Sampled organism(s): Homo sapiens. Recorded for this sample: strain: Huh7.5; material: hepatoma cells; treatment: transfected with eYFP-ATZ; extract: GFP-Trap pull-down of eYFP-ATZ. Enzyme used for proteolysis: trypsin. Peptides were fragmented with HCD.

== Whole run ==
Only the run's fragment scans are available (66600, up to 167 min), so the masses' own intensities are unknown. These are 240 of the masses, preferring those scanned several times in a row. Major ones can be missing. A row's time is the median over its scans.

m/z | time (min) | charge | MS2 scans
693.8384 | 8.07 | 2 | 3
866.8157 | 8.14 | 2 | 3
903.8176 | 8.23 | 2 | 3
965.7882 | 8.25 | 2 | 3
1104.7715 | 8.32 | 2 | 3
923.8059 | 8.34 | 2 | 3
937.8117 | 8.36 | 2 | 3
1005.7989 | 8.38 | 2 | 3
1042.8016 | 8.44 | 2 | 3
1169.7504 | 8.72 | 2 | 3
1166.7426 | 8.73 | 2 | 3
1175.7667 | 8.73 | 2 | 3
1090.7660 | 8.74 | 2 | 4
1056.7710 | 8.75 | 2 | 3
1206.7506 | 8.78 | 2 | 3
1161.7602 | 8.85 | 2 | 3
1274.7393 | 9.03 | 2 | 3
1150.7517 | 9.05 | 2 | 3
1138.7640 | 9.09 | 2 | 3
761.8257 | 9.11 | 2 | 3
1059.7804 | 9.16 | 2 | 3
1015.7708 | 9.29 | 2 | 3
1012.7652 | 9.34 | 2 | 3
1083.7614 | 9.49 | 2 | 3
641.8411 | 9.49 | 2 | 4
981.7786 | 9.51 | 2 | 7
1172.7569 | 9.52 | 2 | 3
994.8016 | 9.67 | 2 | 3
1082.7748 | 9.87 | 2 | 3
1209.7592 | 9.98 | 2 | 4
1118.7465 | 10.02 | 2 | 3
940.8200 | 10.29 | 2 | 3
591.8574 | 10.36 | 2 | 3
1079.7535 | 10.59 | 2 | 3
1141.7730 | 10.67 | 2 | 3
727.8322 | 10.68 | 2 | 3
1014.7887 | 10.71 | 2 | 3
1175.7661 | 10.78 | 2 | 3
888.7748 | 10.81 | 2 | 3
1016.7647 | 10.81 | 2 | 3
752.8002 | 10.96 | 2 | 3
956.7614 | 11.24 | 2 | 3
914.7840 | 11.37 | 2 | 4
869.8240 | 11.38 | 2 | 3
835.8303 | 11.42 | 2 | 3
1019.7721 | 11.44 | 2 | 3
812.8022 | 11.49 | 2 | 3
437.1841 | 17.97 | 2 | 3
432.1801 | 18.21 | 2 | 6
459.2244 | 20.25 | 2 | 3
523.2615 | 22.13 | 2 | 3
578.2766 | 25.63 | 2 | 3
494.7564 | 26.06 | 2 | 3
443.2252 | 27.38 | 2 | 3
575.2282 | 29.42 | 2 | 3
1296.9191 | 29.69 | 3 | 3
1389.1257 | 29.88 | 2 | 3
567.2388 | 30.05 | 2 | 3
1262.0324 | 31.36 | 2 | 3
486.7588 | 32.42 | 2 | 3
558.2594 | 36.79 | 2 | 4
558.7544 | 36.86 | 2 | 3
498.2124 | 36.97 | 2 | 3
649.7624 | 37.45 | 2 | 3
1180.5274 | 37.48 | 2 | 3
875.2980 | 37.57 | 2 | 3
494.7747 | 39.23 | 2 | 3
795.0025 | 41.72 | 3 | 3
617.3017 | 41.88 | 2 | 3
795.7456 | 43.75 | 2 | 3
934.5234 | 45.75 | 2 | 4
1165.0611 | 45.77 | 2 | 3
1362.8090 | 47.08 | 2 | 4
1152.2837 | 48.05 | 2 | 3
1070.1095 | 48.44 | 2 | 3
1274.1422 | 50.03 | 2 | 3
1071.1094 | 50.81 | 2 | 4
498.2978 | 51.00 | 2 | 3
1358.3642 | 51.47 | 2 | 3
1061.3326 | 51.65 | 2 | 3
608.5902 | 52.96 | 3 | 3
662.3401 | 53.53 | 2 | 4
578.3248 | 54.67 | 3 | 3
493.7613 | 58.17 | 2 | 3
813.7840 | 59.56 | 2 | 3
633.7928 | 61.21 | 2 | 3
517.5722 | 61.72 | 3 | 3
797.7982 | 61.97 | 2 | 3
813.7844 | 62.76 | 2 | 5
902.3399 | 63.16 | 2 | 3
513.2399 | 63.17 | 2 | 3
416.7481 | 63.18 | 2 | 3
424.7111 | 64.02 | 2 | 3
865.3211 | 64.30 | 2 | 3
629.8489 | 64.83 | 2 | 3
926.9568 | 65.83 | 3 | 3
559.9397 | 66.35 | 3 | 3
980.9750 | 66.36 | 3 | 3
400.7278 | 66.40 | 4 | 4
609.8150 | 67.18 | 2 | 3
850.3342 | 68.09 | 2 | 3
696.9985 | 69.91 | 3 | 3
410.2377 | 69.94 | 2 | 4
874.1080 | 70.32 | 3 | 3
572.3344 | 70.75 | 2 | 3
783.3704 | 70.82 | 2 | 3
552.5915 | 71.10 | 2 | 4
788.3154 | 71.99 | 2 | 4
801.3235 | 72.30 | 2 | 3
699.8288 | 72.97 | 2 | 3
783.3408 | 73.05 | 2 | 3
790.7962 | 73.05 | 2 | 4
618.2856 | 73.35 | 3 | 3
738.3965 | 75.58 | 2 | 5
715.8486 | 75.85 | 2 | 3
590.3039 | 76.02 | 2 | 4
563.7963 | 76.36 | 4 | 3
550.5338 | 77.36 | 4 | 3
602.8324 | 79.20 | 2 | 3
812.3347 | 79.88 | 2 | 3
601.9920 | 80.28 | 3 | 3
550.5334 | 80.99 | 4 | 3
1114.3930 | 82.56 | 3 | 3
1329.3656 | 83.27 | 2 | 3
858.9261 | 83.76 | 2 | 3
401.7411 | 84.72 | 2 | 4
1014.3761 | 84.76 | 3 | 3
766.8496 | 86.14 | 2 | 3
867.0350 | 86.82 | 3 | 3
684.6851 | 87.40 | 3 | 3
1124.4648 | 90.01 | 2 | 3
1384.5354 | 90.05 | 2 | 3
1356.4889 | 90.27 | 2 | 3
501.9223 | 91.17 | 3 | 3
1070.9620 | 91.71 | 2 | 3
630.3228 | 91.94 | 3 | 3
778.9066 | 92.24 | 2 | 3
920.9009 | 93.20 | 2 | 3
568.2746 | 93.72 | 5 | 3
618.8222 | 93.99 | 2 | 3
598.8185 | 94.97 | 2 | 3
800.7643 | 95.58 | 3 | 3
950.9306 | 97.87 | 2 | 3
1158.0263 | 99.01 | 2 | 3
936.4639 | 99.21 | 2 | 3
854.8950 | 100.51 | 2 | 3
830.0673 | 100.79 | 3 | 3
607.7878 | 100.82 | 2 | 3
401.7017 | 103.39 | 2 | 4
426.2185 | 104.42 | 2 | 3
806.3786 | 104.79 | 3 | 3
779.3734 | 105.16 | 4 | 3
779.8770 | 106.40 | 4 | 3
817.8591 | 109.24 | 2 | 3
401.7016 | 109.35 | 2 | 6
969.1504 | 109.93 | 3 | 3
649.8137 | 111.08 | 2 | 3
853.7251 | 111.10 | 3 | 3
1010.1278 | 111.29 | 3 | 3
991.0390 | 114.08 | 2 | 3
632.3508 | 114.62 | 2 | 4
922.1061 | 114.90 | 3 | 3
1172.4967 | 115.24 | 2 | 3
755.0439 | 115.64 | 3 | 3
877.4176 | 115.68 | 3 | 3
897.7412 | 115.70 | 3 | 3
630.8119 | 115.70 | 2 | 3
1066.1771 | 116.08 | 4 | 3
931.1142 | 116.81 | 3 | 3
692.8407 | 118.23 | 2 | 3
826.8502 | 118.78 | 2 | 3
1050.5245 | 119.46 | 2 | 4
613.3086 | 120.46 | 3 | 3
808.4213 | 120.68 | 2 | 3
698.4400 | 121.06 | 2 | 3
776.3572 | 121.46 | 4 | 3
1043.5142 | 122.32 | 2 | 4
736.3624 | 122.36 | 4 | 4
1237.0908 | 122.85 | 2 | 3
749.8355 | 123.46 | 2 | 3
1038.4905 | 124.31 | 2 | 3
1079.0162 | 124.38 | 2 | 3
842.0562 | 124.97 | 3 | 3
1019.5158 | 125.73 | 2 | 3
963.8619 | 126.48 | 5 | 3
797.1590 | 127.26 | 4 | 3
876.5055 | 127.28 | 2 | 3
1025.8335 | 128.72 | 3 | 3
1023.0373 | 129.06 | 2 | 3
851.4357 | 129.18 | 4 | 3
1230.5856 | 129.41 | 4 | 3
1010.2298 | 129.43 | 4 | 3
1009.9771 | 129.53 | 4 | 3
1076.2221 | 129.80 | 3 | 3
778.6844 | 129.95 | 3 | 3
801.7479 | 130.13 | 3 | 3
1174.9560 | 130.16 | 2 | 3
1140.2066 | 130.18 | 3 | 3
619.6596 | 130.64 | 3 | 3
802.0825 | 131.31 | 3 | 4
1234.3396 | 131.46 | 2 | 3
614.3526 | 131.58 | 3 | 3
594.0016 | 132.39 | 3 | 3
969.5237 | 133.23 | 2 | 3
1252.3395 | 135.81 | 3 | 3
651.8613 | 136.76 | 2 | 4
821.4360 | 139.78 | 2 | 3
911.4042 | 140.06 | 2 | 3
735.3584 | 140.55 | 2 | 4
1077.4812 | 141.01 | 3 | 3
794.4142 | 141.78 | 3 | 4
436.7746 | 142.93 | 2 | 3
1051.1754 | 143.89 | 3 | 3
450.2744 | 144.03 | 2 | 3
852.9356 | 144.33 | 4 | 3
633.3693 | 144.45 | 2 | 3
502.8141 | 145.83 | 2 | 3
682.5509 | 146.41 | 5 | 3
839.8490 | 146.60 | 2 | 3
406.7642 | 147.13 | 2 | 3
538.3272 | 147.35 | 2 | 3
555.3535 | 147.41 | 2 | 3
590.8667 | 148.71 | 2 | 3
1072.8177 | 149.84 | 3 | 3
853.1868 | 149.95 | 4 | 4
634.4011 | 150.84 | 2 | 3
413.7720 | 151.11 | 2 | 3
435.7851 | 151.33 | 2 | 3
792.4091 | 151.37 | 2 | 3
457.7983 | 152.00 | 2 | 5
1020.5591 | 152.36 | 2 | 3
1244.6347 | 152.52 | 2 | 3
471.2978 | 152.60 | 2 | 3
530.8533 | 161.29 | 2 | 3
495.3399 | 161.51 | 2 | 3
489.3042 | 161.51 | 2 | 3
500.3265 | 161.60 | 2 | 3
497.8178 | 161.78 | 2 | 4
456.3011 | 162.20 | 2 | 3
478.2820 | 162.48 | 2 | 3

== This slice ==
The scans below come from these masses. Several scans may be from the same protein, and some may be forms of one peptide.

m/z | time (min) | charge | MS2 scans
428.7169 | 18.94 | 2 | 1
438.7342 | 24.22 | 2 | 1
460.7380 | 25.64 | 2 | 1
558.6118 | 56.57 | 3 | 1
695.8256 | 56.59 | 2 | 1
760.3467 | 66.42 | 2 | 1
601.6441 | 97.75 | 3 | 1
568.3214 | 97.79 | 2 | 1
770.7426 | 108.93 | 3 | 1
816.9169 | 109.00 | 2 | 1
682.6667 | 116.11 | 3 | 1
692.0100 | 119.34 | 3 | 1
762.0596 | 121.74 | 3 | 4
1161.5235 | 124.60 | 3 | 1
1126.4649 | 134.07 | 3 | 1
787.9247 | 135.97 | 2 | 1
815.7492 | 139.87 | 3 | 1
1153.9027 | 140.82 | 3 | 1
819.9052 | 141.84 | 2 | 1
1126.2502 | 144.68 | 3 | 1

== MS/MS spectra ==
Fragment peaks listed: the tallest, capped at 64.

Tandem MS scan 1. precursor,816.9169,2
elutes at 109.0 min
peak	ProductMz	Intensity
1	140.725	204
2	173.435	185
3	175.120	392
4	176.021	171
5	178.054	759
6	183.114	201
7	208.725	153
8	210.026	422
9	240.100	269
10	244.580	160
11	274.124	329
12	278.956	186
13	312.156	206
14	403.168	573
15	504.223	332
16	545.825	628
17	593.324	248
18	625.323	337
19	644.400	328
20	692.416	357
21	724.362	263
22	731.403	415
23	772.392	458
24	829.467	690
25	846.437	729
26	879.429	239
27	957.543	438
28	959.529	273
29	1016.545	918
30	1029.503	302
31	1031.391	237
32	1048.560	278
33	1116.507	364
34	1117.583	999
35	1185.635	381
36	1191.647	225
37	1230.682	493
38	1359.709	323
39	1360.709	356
ID: IC[Carbamidomethyl]ELTGIDQSVLER (very high)
Annotation:
175.120  y1
274.124  b2
403.168  b3
731.403  y6
846.437  y7
959.529  y8
1016.545  y9
1117.583  y10
1230.682  y11
1359.709  y12
1360.709  y12 M+1

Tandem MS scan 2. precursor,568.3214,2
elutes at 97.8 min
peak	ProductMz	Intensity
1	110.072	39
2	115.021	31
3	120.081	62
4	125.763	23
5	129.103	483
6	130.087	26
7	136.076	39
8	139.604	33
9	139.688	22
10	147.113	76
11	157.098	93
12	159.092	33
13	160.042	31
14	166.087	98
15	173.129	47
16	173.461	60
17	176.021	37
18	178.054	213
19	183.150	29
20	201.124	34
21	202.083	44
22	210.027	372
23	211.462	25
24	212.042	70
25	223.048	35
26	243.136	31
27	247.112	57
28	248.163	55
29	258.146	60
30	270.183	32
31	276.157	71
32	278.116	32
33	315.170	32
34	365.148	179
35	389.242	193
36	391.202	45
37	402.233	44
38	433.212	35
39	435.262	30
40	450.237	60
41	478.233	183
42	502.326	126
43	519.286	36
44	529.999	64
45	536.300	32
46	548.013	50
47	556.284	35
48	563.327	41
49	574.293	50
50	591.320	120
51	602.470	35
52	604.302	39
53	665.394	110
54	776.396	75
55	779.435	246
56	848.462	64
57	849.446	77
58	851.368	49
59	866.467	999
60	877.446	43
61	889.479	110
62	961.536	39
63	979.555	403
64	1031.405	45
ID: GVISNYLLEK (very high)
Annotation:
129.103  a2
130.087  y1-NH3
136.076  imm Y
147.113  y1
157.098  b2
173.129  IS-CO internal
201.124  IS internal
202.083  SN internal
243.136  LE internal
258.146  y2-H2O
270.183  b3
276.157  y2
278.116  NY internal
315.170  ISN internal
365.148  SNY internal
389.242  y3
391.202  NYL internal
478.233  ISNY internal
502.326  y4
519.286  YLLE internal
665.394  y5
779.435  y6
848.462  y7-H2O
849.446  y7-NH3
866.467  y7
961.536  y8-H2O
979.555  y8

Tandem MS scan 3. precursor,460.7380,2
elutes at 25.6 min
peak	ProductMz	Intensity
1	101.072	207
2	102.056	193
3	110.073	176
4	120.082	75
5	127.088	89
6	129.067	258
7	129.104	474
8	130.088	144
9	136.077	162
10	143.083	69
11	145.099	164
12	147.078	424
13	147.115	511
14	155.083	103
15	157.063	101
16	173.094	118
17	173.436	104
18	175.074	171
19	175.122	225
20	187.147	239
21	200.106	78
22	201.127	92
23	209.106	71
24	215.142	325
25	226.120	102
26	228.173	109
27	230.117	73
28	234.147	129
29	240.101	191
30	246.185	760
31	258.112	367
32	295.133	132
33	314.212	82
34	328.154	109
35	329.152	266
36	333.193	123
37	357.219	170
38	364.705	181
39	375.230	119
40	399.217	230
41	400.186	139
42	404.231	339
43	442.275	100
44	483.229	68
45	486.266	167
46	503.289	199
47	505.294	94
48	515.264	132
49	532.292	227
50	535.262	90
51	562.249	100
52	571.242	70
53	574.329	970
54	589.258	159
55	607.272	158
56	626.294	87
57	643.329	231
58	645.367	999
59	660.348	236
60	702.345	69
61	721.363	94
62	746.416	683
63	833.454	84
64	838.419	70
ID: SSTAAQEVK (very high)
Annotation:
101.072  imm Q
102.056  imm E
129.104  y1-H2O
130.088  y1-NH3
143.083  AA internal
145.099  TA-CO internal
147.078  a2
147.115  y1
155.083  TA-H2O internal
157.063  b2-H2O
173.094  TA internal
175.074  b2
200.106  AQ internal
228.173  y2-H2O
246.185  y2
258.112  b3-H2O
329.152  b4-H2O
357.219  y3-H2O
364.705  y7-H2O++
375.230  y3
400.186  b5-H2O
486.266  y4-NH3
503.289  y4
574.329  y5
645.367  y6
746.416  y7
833.454  y8

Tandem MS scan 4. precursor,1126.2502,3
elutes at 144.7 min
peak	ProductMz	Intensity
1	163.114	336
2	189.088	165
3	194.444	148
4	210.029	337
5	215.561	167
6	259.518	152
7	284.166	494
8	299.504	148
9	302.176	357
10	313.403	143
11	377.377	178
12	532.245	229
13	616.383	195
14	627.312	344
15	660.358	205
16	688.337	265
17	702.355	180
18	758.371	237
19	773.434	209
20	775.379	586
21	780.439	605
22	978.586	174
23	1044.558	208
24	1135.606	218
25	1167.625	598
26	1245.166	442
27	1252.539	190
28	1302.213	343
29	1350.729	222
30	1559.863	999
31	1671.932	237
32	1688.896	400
ID: TSLLDNMIGVGDM[Oxidation]VLLEPLNEETFINNLKK (high)
Annotation:
189.088  b2
284.166  b3-H2O
302.176  b3
616.383  y5
627.312  b6-NH3
775.379  b7
780.439  y13++
1044.558  b10
1245.166  y22++
1559.863  y13
1688.896  y14

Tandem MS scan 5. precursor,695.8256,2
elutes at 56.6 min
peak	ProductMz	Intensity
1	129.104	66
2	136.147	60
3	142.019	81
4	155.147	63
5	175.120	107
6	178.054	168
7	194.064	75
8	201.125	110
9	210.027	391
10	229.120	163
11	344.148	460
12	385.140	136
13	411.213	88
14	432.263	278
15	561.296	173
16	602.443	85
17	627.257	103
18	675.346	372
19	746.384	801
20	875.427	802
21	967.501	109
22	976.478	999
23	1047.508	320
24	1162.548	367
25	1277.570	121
ID: LDDATEANEGLSR (very high)
Annotation:
175.120  y1
201.125  a2
229.120  b2
344.148  b3
432.263  y4
675.346  y6
746.384  y7
875.427  y8
976.478  y9
1047.508  y10
1162.548  y11
1277.570  y12

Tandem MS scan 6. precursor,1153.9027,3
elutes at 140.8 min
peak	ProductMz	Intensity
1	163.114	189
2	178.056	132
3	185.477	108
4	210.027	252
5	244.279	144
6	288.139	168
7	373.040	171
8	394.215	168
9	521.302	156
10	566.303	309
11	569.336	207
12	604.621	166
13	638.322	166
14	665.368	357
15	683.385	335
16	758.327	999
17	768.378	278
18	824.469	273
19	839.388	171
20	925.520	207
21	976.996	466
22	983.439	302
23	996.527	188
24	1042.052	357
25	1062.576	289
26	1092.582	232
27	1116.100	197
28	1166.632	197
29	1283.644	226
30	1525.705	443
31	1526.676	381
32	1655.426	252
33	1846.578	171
ID: not identified

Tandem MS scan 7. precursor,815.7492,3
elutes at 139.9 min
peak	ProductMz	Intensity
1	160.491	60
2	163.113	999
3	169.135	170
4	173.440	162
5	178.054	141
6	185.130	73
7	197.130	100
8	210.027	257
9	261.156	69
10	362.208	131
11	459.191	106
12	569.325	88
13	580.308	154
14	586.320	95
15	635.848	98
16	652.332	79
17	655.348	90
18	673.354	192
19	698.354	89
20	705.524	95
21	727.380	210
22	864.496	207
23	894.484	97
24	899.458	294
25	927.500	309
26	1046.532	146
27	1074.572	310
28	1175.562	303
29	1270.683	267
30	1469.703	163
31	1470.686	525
ID: KQDTISPEFEPVFSLFAFTNK (very high)
Annotation:
169.135  PV-CO internal
197.130  PV internal
261.156  y2
362.208  y3
580.308  y5
586.320  b5
635.848  y11++
655.348  b6-H2O
673.354  b6
727.380  y6
899.458  b8
927.500  y8
1046.532  b9
1074.572  y9
1175.562  b10
1270.683  y11

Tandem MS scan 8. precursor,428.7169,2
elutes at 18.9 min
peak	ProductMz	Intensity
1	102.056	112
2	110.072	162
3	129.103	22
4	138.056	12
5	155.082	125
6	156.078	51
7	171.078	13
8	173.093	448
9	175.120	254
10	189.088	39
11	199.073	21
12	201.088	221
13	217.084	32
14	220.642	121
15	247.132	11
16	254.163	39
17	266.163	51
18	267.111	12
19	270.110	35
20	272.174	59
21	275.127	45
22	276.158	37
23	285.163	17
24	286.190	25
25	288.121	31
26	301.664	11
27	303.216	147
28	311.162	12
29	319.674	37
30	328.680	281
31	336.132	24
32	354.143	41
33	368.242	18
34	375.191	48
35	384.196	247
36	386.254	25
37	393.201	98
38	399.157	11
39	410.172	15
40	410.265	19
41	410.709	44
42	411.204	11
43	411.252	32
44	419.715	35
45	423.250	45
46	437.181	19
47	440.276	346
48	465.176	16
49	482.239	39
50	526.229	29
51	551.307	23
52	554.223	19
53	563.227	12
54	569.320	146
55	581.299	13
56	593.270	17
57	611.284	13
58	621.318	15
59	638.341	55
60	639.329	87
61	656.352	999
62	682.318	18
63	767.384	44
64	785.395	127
ID: AESEHKR (very high)
Annotation:
102.056  imm E
110.072  imm H
173.093  a2
175.120  y1
189.088  ES-CO internal
199.073  ES-H2O internal
201.088  b2
217.084  ES internal
266.163  HK internal
267.111  EH internal
270.110  b3-H2O
276.158  y4-H2O++
285.163  y4++
286.190  y2-NH3
288.121  b3
303.216  y2
319.674  y5-H2O++
328.680  y5++
336.132  SEH-H2O internal
354.143  SEH internal
384.196  y6-H2O++
393.201  y6++
399.157  b4-H2O
419.715  parent-H2O++
423.250  y3-NH3
440.276  y3
482.239  SEHK internal
526.229  a5
551.307  y4-H2O
554.223  b5
569.320  y4
638.341  y5-H2O
639.329  y5-NH3
656.352  y5
682.318  b6
767.384  y6-H2O
785.395  y6

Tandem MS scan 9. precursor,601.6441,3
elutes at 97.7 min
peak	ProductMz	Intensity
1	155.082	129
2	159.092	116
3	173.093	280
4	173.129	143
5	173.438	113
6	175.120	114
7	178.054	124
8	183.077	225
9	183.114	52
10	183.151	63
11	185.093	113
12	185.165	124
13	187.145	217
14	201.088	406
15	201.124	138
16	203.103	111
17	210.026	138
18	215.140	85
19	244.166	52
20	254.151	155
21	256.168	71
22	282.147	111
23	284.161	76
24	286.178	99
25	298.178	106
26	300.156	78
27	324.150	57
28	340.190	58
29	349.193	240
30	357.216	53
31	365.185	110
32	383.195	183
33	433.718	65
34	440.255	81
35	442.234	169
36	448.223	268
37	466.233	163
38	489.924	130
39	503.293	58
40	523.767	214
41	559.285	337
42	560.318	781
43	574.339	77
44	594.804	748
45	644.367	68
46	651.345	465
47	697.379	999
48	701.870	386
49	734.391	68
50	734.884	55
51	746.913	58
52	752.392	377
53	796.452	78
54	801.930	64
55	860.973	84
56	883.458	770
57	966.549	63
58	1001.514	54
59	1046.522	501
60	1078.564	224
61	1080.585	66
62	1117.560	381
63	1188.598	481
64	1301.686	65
ID: EAVTTIAAYWHGTQVR (very high)
Annotation:
159.092  imm W
173.093  a2
173.129  VT-CO internal
175.120  y1
183.077  b2-H2O
183.114  VT-H2O internal
185.093  TT-H2O internal
187.145  TI-CO internal
201.088  b2
201.124  VT internal
203.103  TT internal
215.140  TI internal
256.168  IAA internal
282.147  b3-H2O
286.178  TIA internal
300.156  b3
324.150  WH internal
340.190  y6-H2O++
349.193  y6++
357.216  TIAA internal
383.195  b4-H2O
433.718  y7-NH3++
442.234  y7++
503.293  y4
523.767  y8++
559.285  y9++
560.318  y5
594.804  y10++
651.345  y11++
697.379  y6
701.870  y12++
752.392  y13++
801.930  y14++
883.458  y7
1046.522  y8
1117.560  y9
1188.598  y10
1301.686  y11

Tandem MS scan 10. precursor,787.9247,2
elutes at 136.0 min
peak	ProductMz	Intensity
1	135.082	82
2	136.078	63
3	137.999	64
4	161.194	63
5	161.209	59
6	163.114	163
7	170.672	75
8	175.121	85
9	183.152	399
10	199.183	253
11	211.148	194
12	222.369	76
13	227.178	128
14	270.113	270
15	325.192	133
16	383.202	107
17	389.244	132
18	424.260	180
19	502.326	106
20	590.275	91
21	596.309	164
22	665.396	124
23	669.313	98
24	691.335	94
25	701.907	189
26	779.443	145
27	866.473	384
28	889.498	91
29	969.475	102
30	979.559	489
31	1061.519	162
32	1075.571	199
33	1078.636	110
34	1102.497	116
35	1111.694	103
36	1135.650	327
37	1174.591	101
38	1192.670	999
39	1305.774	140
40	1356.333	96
Compared with scan 2, the neutral mass is about 439.21 Da heavier. Shared peaks include scan 2's y3, y4, y5, y6, y7 and y8. Shifted by that mass: scan 2's b2 to 596.309 (b7 here).
ID: GDPLGGVISNYLLEK (very high)
Annotation:
136.078  imm Y
183.152  PL-CO internal
199.183  LL-CO internal
211.148  PL internal
227.178  LL internal
270.113  b3
325.192  PLGG internal
383.202  b4
389.244  y3
424.260  PLGGV internal
502.326  y4
596.309  b7
665.396  y5
701.907  y13++
779.443  y6
866.473  y7
979.559  y8
1078.636  y9
1135.650  y10
1192.670  y11
1305.774  y12

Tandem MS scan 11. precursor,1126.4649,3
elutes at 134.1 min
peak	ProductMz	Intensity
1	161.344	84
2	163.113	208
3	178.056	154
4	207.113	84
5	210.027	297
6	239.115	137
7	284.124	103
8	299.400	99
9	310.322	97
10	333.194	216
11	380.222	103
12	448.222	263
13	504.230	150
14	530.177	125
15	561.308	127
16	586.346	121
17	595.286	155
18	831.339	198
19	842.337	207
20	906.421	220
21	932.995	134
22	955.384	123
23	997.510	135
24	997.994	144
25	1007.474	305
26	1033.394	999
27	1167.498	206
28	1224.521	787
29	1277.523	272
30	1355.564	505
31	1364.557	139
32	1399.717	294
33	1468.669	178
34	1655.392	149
ID: MRSEPDDSDPFSFDGPEIMGC[Carbamidomethyl]TGC[Carbamidomethyl]QIDWK (very high)
Annotation:
284.124  GPE internal
333.194  y2
448.222  y3
504.230  b4
530.177  PDDSD internal
561.308  y4
831.339  b7
842.337  b15++
906.421  y7
955.384  b17++
1007.474  y8
1033.394  b9
1167.498  y9
1224.521  y10
1277.523  b11
1355.564  y11
1364.557  b12
1468.669  y12

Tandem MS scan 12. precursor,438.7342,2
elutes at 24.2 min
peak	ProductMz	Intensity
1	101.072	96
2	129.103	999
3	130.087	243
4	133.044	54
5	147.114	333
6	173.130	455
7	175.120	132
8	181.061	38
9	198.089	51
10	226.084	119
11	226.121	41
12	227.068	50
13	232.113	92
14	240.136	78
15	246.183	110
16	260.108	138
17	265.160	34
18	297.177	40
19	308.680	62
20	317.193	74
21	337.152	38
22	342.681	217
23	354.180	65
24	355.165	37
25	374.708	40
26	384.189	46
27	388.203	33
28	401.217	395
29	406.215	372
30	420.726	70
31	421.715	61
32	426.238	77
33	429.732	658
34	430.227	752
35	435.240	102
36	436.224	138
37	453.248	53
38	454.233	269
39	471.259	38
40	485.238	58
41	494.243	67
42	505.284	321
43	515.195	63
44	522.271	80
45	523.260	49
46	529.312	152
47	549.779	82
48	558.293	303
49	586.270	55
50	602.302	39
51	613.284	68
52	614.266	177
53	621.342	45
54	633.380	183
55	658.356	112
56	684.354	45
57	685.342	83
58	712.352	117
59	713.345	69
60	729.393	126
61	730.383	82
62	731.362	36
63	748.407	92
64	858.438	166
ID: QDKVC[Carbamidomethyl]VK (very high)
Annotation:
101.072  a1
129.103  y1-H2O
130.087  y1-NH3
133.044  imm C(cam)
147.114  y1
226.084  b2-H2O
227.068  b2-NH3
232.113  VC[Carbamidomethyl]-CO internal
246.183  y2
260.108  VC[Carbamidomethyl] internal
308.680  y5-NH3++
317.193  y5++
354.180  b3-H2O
355.165  b3-NH3
374.708  y6++
388.203  y3-H2O
406.215  y3
429.732  parent-H2O++
430.227  parent-NH3++
453.248  b4-H2O
454.233  b4-NH3
471.259  b4
505.284  y4
613.284  b5-H2O
614.266  b5-NH3
633.380  y5
712.352  b6-H2O
748.407  y6

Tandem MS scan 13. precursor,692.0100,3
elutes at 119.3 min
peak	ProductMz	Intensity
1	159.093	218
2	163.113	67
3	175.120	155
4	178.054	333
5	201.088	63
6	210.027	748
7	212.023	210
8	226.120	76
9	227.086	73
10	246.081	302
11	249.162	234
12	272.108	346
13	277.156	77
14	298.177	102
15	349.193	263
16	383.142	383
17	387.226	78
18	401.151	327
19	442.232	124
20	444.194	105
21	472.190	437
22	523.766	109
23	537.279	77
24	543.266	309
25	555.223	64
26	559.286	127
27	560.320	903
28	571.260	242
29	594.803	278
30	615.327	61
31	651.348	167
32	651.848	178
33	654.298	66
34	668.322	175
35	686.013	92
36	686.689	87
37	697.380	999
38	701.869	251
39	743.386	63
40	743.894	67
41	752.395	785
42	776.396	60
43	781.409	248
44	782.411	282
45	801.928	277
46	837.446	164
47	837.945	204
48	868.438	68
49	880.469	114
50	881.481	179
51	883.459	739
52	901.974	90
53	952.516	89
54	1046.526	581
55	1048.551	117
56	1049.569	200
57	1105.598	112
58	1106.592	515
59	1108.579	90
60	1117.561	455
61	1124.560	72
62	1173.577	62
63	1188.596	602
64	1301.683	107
Compared with scan 9, the neutral mass is about 271.10 Da heavier. Shared peaks include that scan's y9++, y10, y10++, y11, y11++, y12++, y13++ and y14++. Moved by the same mass: scan 9's b2 to 472.190 (b4 here), b3 to 571.260 (b5 here).
ID: C[Pyro-carbamidomethyl]KEAVTTIAAYWHGTQVR (moderate)
Annotation:
159.093  imm W
175.120  y1
201.088  EA internal
272.108  b2
349.193  y6++
383.142  b3-H2O
387.226  TTIA internal
401.151  b3
442.232  y7++
444.194  a4
472.190  b4
523.766  y8++
543.266  a5
559.286  y9++
560.320  y5
571.260  b5
594.803  y10++
651.348  y11++
651.848  y11++ M+1
654.298  b6-H2O
686.013  parent-H2O+++
697.380  y6
701.869  y12++
743.386  y13-H2O++
743.894  y13-H2O++ M+1
752.395  y13++
801.928  y14++
837.446  y15++
837.945  y15++ M+1
883.459  y7
901.974  y16++
1046.526  y8
1117.561  y9
1173.577  b11-H2O
1188.596  y10
1301.683  y11

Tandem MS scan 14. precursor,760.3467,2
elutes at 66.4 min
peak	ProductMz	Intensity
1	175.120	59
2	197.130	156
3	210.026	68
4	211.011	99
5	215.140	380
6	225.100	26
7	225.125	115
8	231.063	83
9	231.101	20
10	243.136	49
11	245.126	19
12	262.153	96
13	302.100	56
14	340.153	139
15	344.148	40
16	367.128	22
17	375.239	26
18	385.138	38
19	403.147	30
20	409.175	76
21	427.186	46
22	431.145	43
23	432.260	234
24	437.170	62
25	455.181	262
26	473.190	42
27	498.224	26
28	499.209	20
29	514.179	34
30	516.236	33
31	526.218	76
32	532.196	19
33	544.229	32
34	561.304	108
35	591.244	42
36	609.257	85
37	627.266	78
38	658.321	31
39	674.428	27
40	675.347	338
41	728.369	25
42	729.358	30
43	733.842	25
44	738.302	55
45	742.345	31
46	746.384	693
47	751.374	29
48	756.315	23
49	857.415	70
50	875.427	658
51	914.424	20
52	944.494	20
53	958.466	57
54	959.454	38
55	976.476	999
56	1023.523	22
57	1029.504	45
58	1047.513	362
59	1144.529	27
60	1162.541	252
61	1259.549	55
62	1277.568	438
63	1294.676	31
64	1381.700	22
Against scan 5, this peptide measures about 129.04 Da heavier. Recurring here: that scan's y4, y6, y7, y8, y9, y10, y11 and y12. Moved by the same mass: scan 5's b3 to 473.190 (b4 here).
ID: ELDDATEANEGLSR (very high)
Annotation:
175.120  y1
215.140  a2
225.125  b2-H2O
231.063  DD internal
231.101  TE internal
243.136  b2
245.126  y2-NH3
262.153  y2
302.100  DDA internal
340.153  b3-H2O
344.148  LDD internal
375.239  y3
403.147  DDAT internal
432.260  y4
455.181  b4-H2O
473.190  b4
516.236  a5
526.218  b5-H2O
544.229  b5
561.304  y5
627.266  b6-H2O
658.321  y6-NH3
675.347  y6
728.369  y7-H2O
729.358  y7-NH3
746.384  y7
756.315  b7-H2O
857.415  y8-H2O
875.427  y8
958.466  y9-H2O
959.454  y9-NH3
976.476  y9
1029.504  y10-H2O
1047.513  y10
1144.529  y11-H2O
1162.541  y11
1259.549  y12-H2O
1277.568  y12

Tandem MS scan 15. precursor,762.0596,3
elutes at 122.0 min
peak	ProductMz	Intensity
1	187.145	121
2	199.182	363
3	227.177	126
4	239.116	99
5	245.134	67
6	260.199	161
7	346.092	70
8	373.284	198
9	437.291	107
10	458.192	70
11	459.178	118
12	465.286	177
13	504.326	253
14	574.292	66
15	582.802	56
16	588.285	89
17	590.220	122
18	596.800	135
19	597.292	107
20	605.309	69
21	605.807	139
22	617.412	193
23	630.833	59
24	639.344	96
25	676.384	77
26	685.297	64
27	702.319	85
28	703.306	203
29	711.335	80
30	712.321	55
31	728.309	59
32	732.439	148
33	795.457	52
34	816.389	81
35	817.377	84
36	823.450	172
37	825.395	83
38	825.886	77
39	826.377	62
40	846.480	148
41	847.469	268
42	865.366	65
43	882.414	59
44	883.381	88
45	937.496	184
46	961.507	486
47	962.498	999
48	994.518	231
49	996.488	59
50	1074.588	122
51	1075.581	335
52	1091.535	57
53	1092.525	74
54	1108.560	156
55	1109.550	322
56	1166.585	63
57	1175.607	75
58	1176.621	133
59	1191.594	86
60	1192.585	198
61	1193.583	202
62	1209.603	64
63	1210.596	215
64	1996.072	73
ID: unidentified

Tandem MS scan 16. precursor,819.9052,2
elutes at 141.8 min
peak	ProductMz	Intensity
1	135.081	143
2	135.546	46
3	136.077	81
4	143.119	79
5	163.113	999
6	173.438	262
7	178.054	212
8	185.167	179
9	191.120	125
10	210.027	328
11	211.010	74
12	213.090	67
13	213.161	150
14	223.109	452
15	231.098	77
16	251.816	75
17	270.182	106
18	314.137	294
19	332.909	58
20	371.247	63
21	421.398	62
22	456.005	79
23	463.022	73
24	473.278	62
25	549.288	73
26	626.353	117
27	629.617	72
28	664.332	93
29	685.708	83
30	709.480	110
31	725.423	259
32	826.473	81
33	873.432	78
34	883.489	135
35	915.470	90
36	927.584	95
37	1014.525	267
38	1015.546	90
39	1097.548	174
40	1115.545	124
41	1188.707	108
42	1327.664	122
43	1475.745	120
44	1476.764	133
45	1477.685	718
ID: IVGLDQVTGMTETAFG (very high)
Annotation:
185.167  a2
213.161  b2
223.109  y2
270.182  b3
626.353  b6
725.423  b7
826.473  b8
883.489  b9
1014.525  b10
1327.664  b13-H2O

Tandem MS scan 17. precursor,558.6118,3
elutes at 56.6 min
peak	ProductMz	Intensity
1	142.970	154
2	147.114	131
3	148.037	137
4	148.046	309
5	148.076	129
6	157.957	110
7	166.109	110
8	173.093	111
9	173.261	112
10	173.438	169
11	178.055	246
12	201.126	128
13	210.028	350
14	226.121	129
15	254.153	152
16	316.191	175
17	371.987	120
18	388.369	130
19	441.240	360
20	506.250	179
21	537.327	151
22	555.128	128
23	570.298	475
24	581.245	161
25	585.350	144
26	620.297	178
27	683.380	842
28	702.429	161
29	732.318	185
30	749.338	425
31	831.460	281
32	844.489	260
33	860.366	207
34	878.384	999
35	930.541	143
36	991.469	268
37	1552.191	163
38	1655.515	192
ID: NKPTELLEENTEEK (very high)
Annotation:
147.114  y1
226.121  b2-NH3
441.240  PTEL internal
506.250  y4
570.298  b5
620.297  y5
683.380  b6
732.318  y6-NH3
749.338  y6
860.366  y7-H2O
878.384  y7
991.469  y8

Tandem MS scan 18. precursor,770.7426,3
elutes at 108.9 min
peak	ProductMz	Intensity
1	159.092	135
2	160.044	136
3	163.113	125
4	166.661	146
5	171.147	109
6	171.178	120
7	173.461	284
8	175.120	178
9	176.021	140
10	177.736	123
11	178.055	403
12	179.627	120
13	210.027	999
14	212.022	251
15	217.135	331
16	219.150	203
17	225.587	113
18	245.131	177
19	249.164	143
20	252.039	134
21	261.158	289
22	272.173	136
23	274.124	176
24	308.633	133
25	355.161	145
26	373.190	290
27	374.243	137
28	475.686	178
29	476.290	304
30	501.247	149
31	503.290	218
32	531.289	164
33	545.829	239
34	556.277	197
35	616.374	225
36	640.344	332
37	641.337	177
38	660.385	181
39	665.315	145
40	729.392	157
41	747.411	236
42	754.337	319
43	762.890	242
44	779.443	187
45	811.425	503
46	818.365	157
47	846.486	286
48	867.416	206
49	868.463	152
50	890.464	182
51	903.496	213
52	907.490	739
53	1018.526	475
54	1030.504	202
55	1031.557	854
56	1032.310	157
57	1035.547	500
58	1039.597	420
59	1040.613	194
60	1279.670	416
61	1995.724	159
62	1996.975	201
ID: KALYPSSVGQPFQGAYLEINK (very high)
Annotation:
261.158  y2
373.190  QPF internal
374.243  y3
476.290  b4
501.247  QPFQ internal
503.290  y4
556.277  PSSVGQ internal
616.374  y5
640.344  y11++
660.385  b6
729.392  b7-H2O
747.411  b7
779.443  y6
846.486  b8
890.464  y8-NH3
903.496  b9
907.490  y8
1018.526  y9-NH3
1031.557  b10
1035.547  y9
1279.670  y11

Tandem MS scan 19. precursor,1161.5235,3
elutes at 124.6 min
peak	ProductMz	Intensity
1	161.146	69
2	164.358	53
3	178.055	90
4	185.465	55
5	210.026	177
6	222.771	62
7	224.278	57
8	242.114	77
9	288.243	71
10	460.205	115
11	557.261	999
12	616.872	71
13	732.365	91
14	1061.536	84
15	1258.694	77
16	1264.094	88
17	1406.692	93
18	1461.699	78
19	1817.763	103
ID: [Gln->pyro-Glu]-QLHLEGASLELSDDDTESKTSDVNETQPPQSE (low)
Annotation:
460.205  y4
557.261  y5
732.365  b7
1061.536  b10

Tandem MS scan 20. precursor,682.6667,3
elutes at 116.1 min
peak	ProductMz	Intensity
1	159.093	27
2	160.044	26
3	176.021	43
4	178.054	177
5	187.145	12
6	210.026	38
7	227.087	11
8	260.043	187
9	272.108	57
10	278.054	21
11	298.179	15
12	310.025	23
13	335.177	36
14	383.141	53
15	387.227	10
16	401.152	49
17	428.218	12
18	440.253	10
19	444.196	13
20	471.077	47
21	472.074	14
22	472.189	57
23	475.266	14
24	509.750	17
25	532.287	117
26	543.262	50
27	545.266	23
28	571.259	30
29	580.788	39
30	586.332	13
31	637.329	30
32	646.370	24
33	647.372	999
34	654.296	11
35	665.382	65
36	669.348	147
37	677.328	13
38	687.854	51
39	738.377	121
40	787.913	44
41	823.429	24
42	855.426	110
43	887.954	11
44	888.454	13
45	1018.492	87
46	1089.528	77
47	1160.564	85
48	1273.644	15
ID: C[Pyro-carbamidomethyl]KEAVTTIAAYWHGTQAR (moderate)
Annotation:
159.093  imm W
272.108  b2
335.177  y6++
383.141  b3-H2O
387.227  TTIA internal
401.152  b3
428.218  y7++
444.196  a4
472.189  b4
475.266  y4
509.750  y8++
532.287  y5
543.262  a5
545.266  y9++
571.259  b5
580.788  y10++
637.329  y11++
654.296  b6-H2O
669.348  y6
687.854  y12++
738.377  y13++
787.913  y14++
823.429  y15++
855.426  y7
887.954  y16++
888.454  y16++ M+1
1018.492  y8
1089.528  y9
1160.564  y10
1273.644  y11

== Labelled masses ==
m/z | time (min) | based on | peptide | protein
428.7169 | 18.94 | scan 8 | AESEHKR | MYH10
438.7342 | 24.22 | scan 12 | QDKVC[Carbamidomethyl]VK | MYO1B
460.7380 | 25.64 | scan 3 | SSTAAQEVK | RCC2
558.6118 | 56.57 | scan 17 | NKPTELLEENTEEK | GOLGA4
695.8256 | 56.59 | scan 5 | LDDATEANEGLSR | MYH10
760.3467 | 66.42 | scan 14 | ELDDATEANEGLSR | MYH10
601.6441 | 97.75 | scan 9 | EAVTTIAAYWHGTQVR | a variant or close relative of MYO1B
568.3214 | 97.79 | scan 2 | GVISNYLLEK | MYO1B
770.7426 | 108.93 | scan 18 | KALYPSSVGQPFQGAYLEINK | MYO1B
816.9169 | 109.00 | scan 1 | IC[Carbamidomethyl]ELTGIDQSVLER | MYO1B
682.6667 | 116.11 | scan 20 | C[Pyro-carbamidomethyl]KEAVTTIAAYWHGTQAR (uncertain) | MYO1B, if the peptide is right
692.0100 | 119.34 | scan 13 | C[Pyro-carbamidomethyl]KEAVTTIAAYWHGTQVR (uncertain) | a variant or close relative of MYO1B, if the peptide is right
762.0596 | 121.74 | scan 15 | unknown | -
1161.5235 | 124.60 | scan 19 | [Gln->pyro-Glu]-QLHLEGASLELSDDDTESKTSDVNETQPPQSE (uncertain) | MYH10, if the peptide is right
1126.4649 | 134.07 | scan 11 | MRSEPDDSDPFSFDGPEIMGC[Carbamidomethyl]TGC[Carbamidomethyl]QIDWK | NAP1L1
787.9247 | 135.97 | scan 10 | GDPLGGVISNYLLEK | MYO1B
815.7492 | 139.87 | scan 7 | KQDTISPEFEPVFSLFAFTNK | ELP2
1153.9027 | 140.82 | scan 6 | unknown | -
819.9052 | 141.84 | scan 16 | IVGLDQVTGMTETAFG | MYH10
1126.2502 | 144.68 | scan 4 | TSLLDNMIGVGDM[Oxidation]VLLEPLNEETFINNLKK | MYO1B

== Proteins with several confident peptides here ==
- Scans 1, 2, 4, 9, 10, 12 and 18: 7 peptides of Unconventional myosin-Ib (MYO1B, O43795) or of its close relatives. Scans 13 and 20 may belong here too.
- Scans 5, 8, 14 and 16: 4 peptides of Myosin-10 (MYH10, P35580). These scans cover residues 625-640, 1248-1254 and 1906-1919 of its 1976 residues. Scan 19 may belong here too.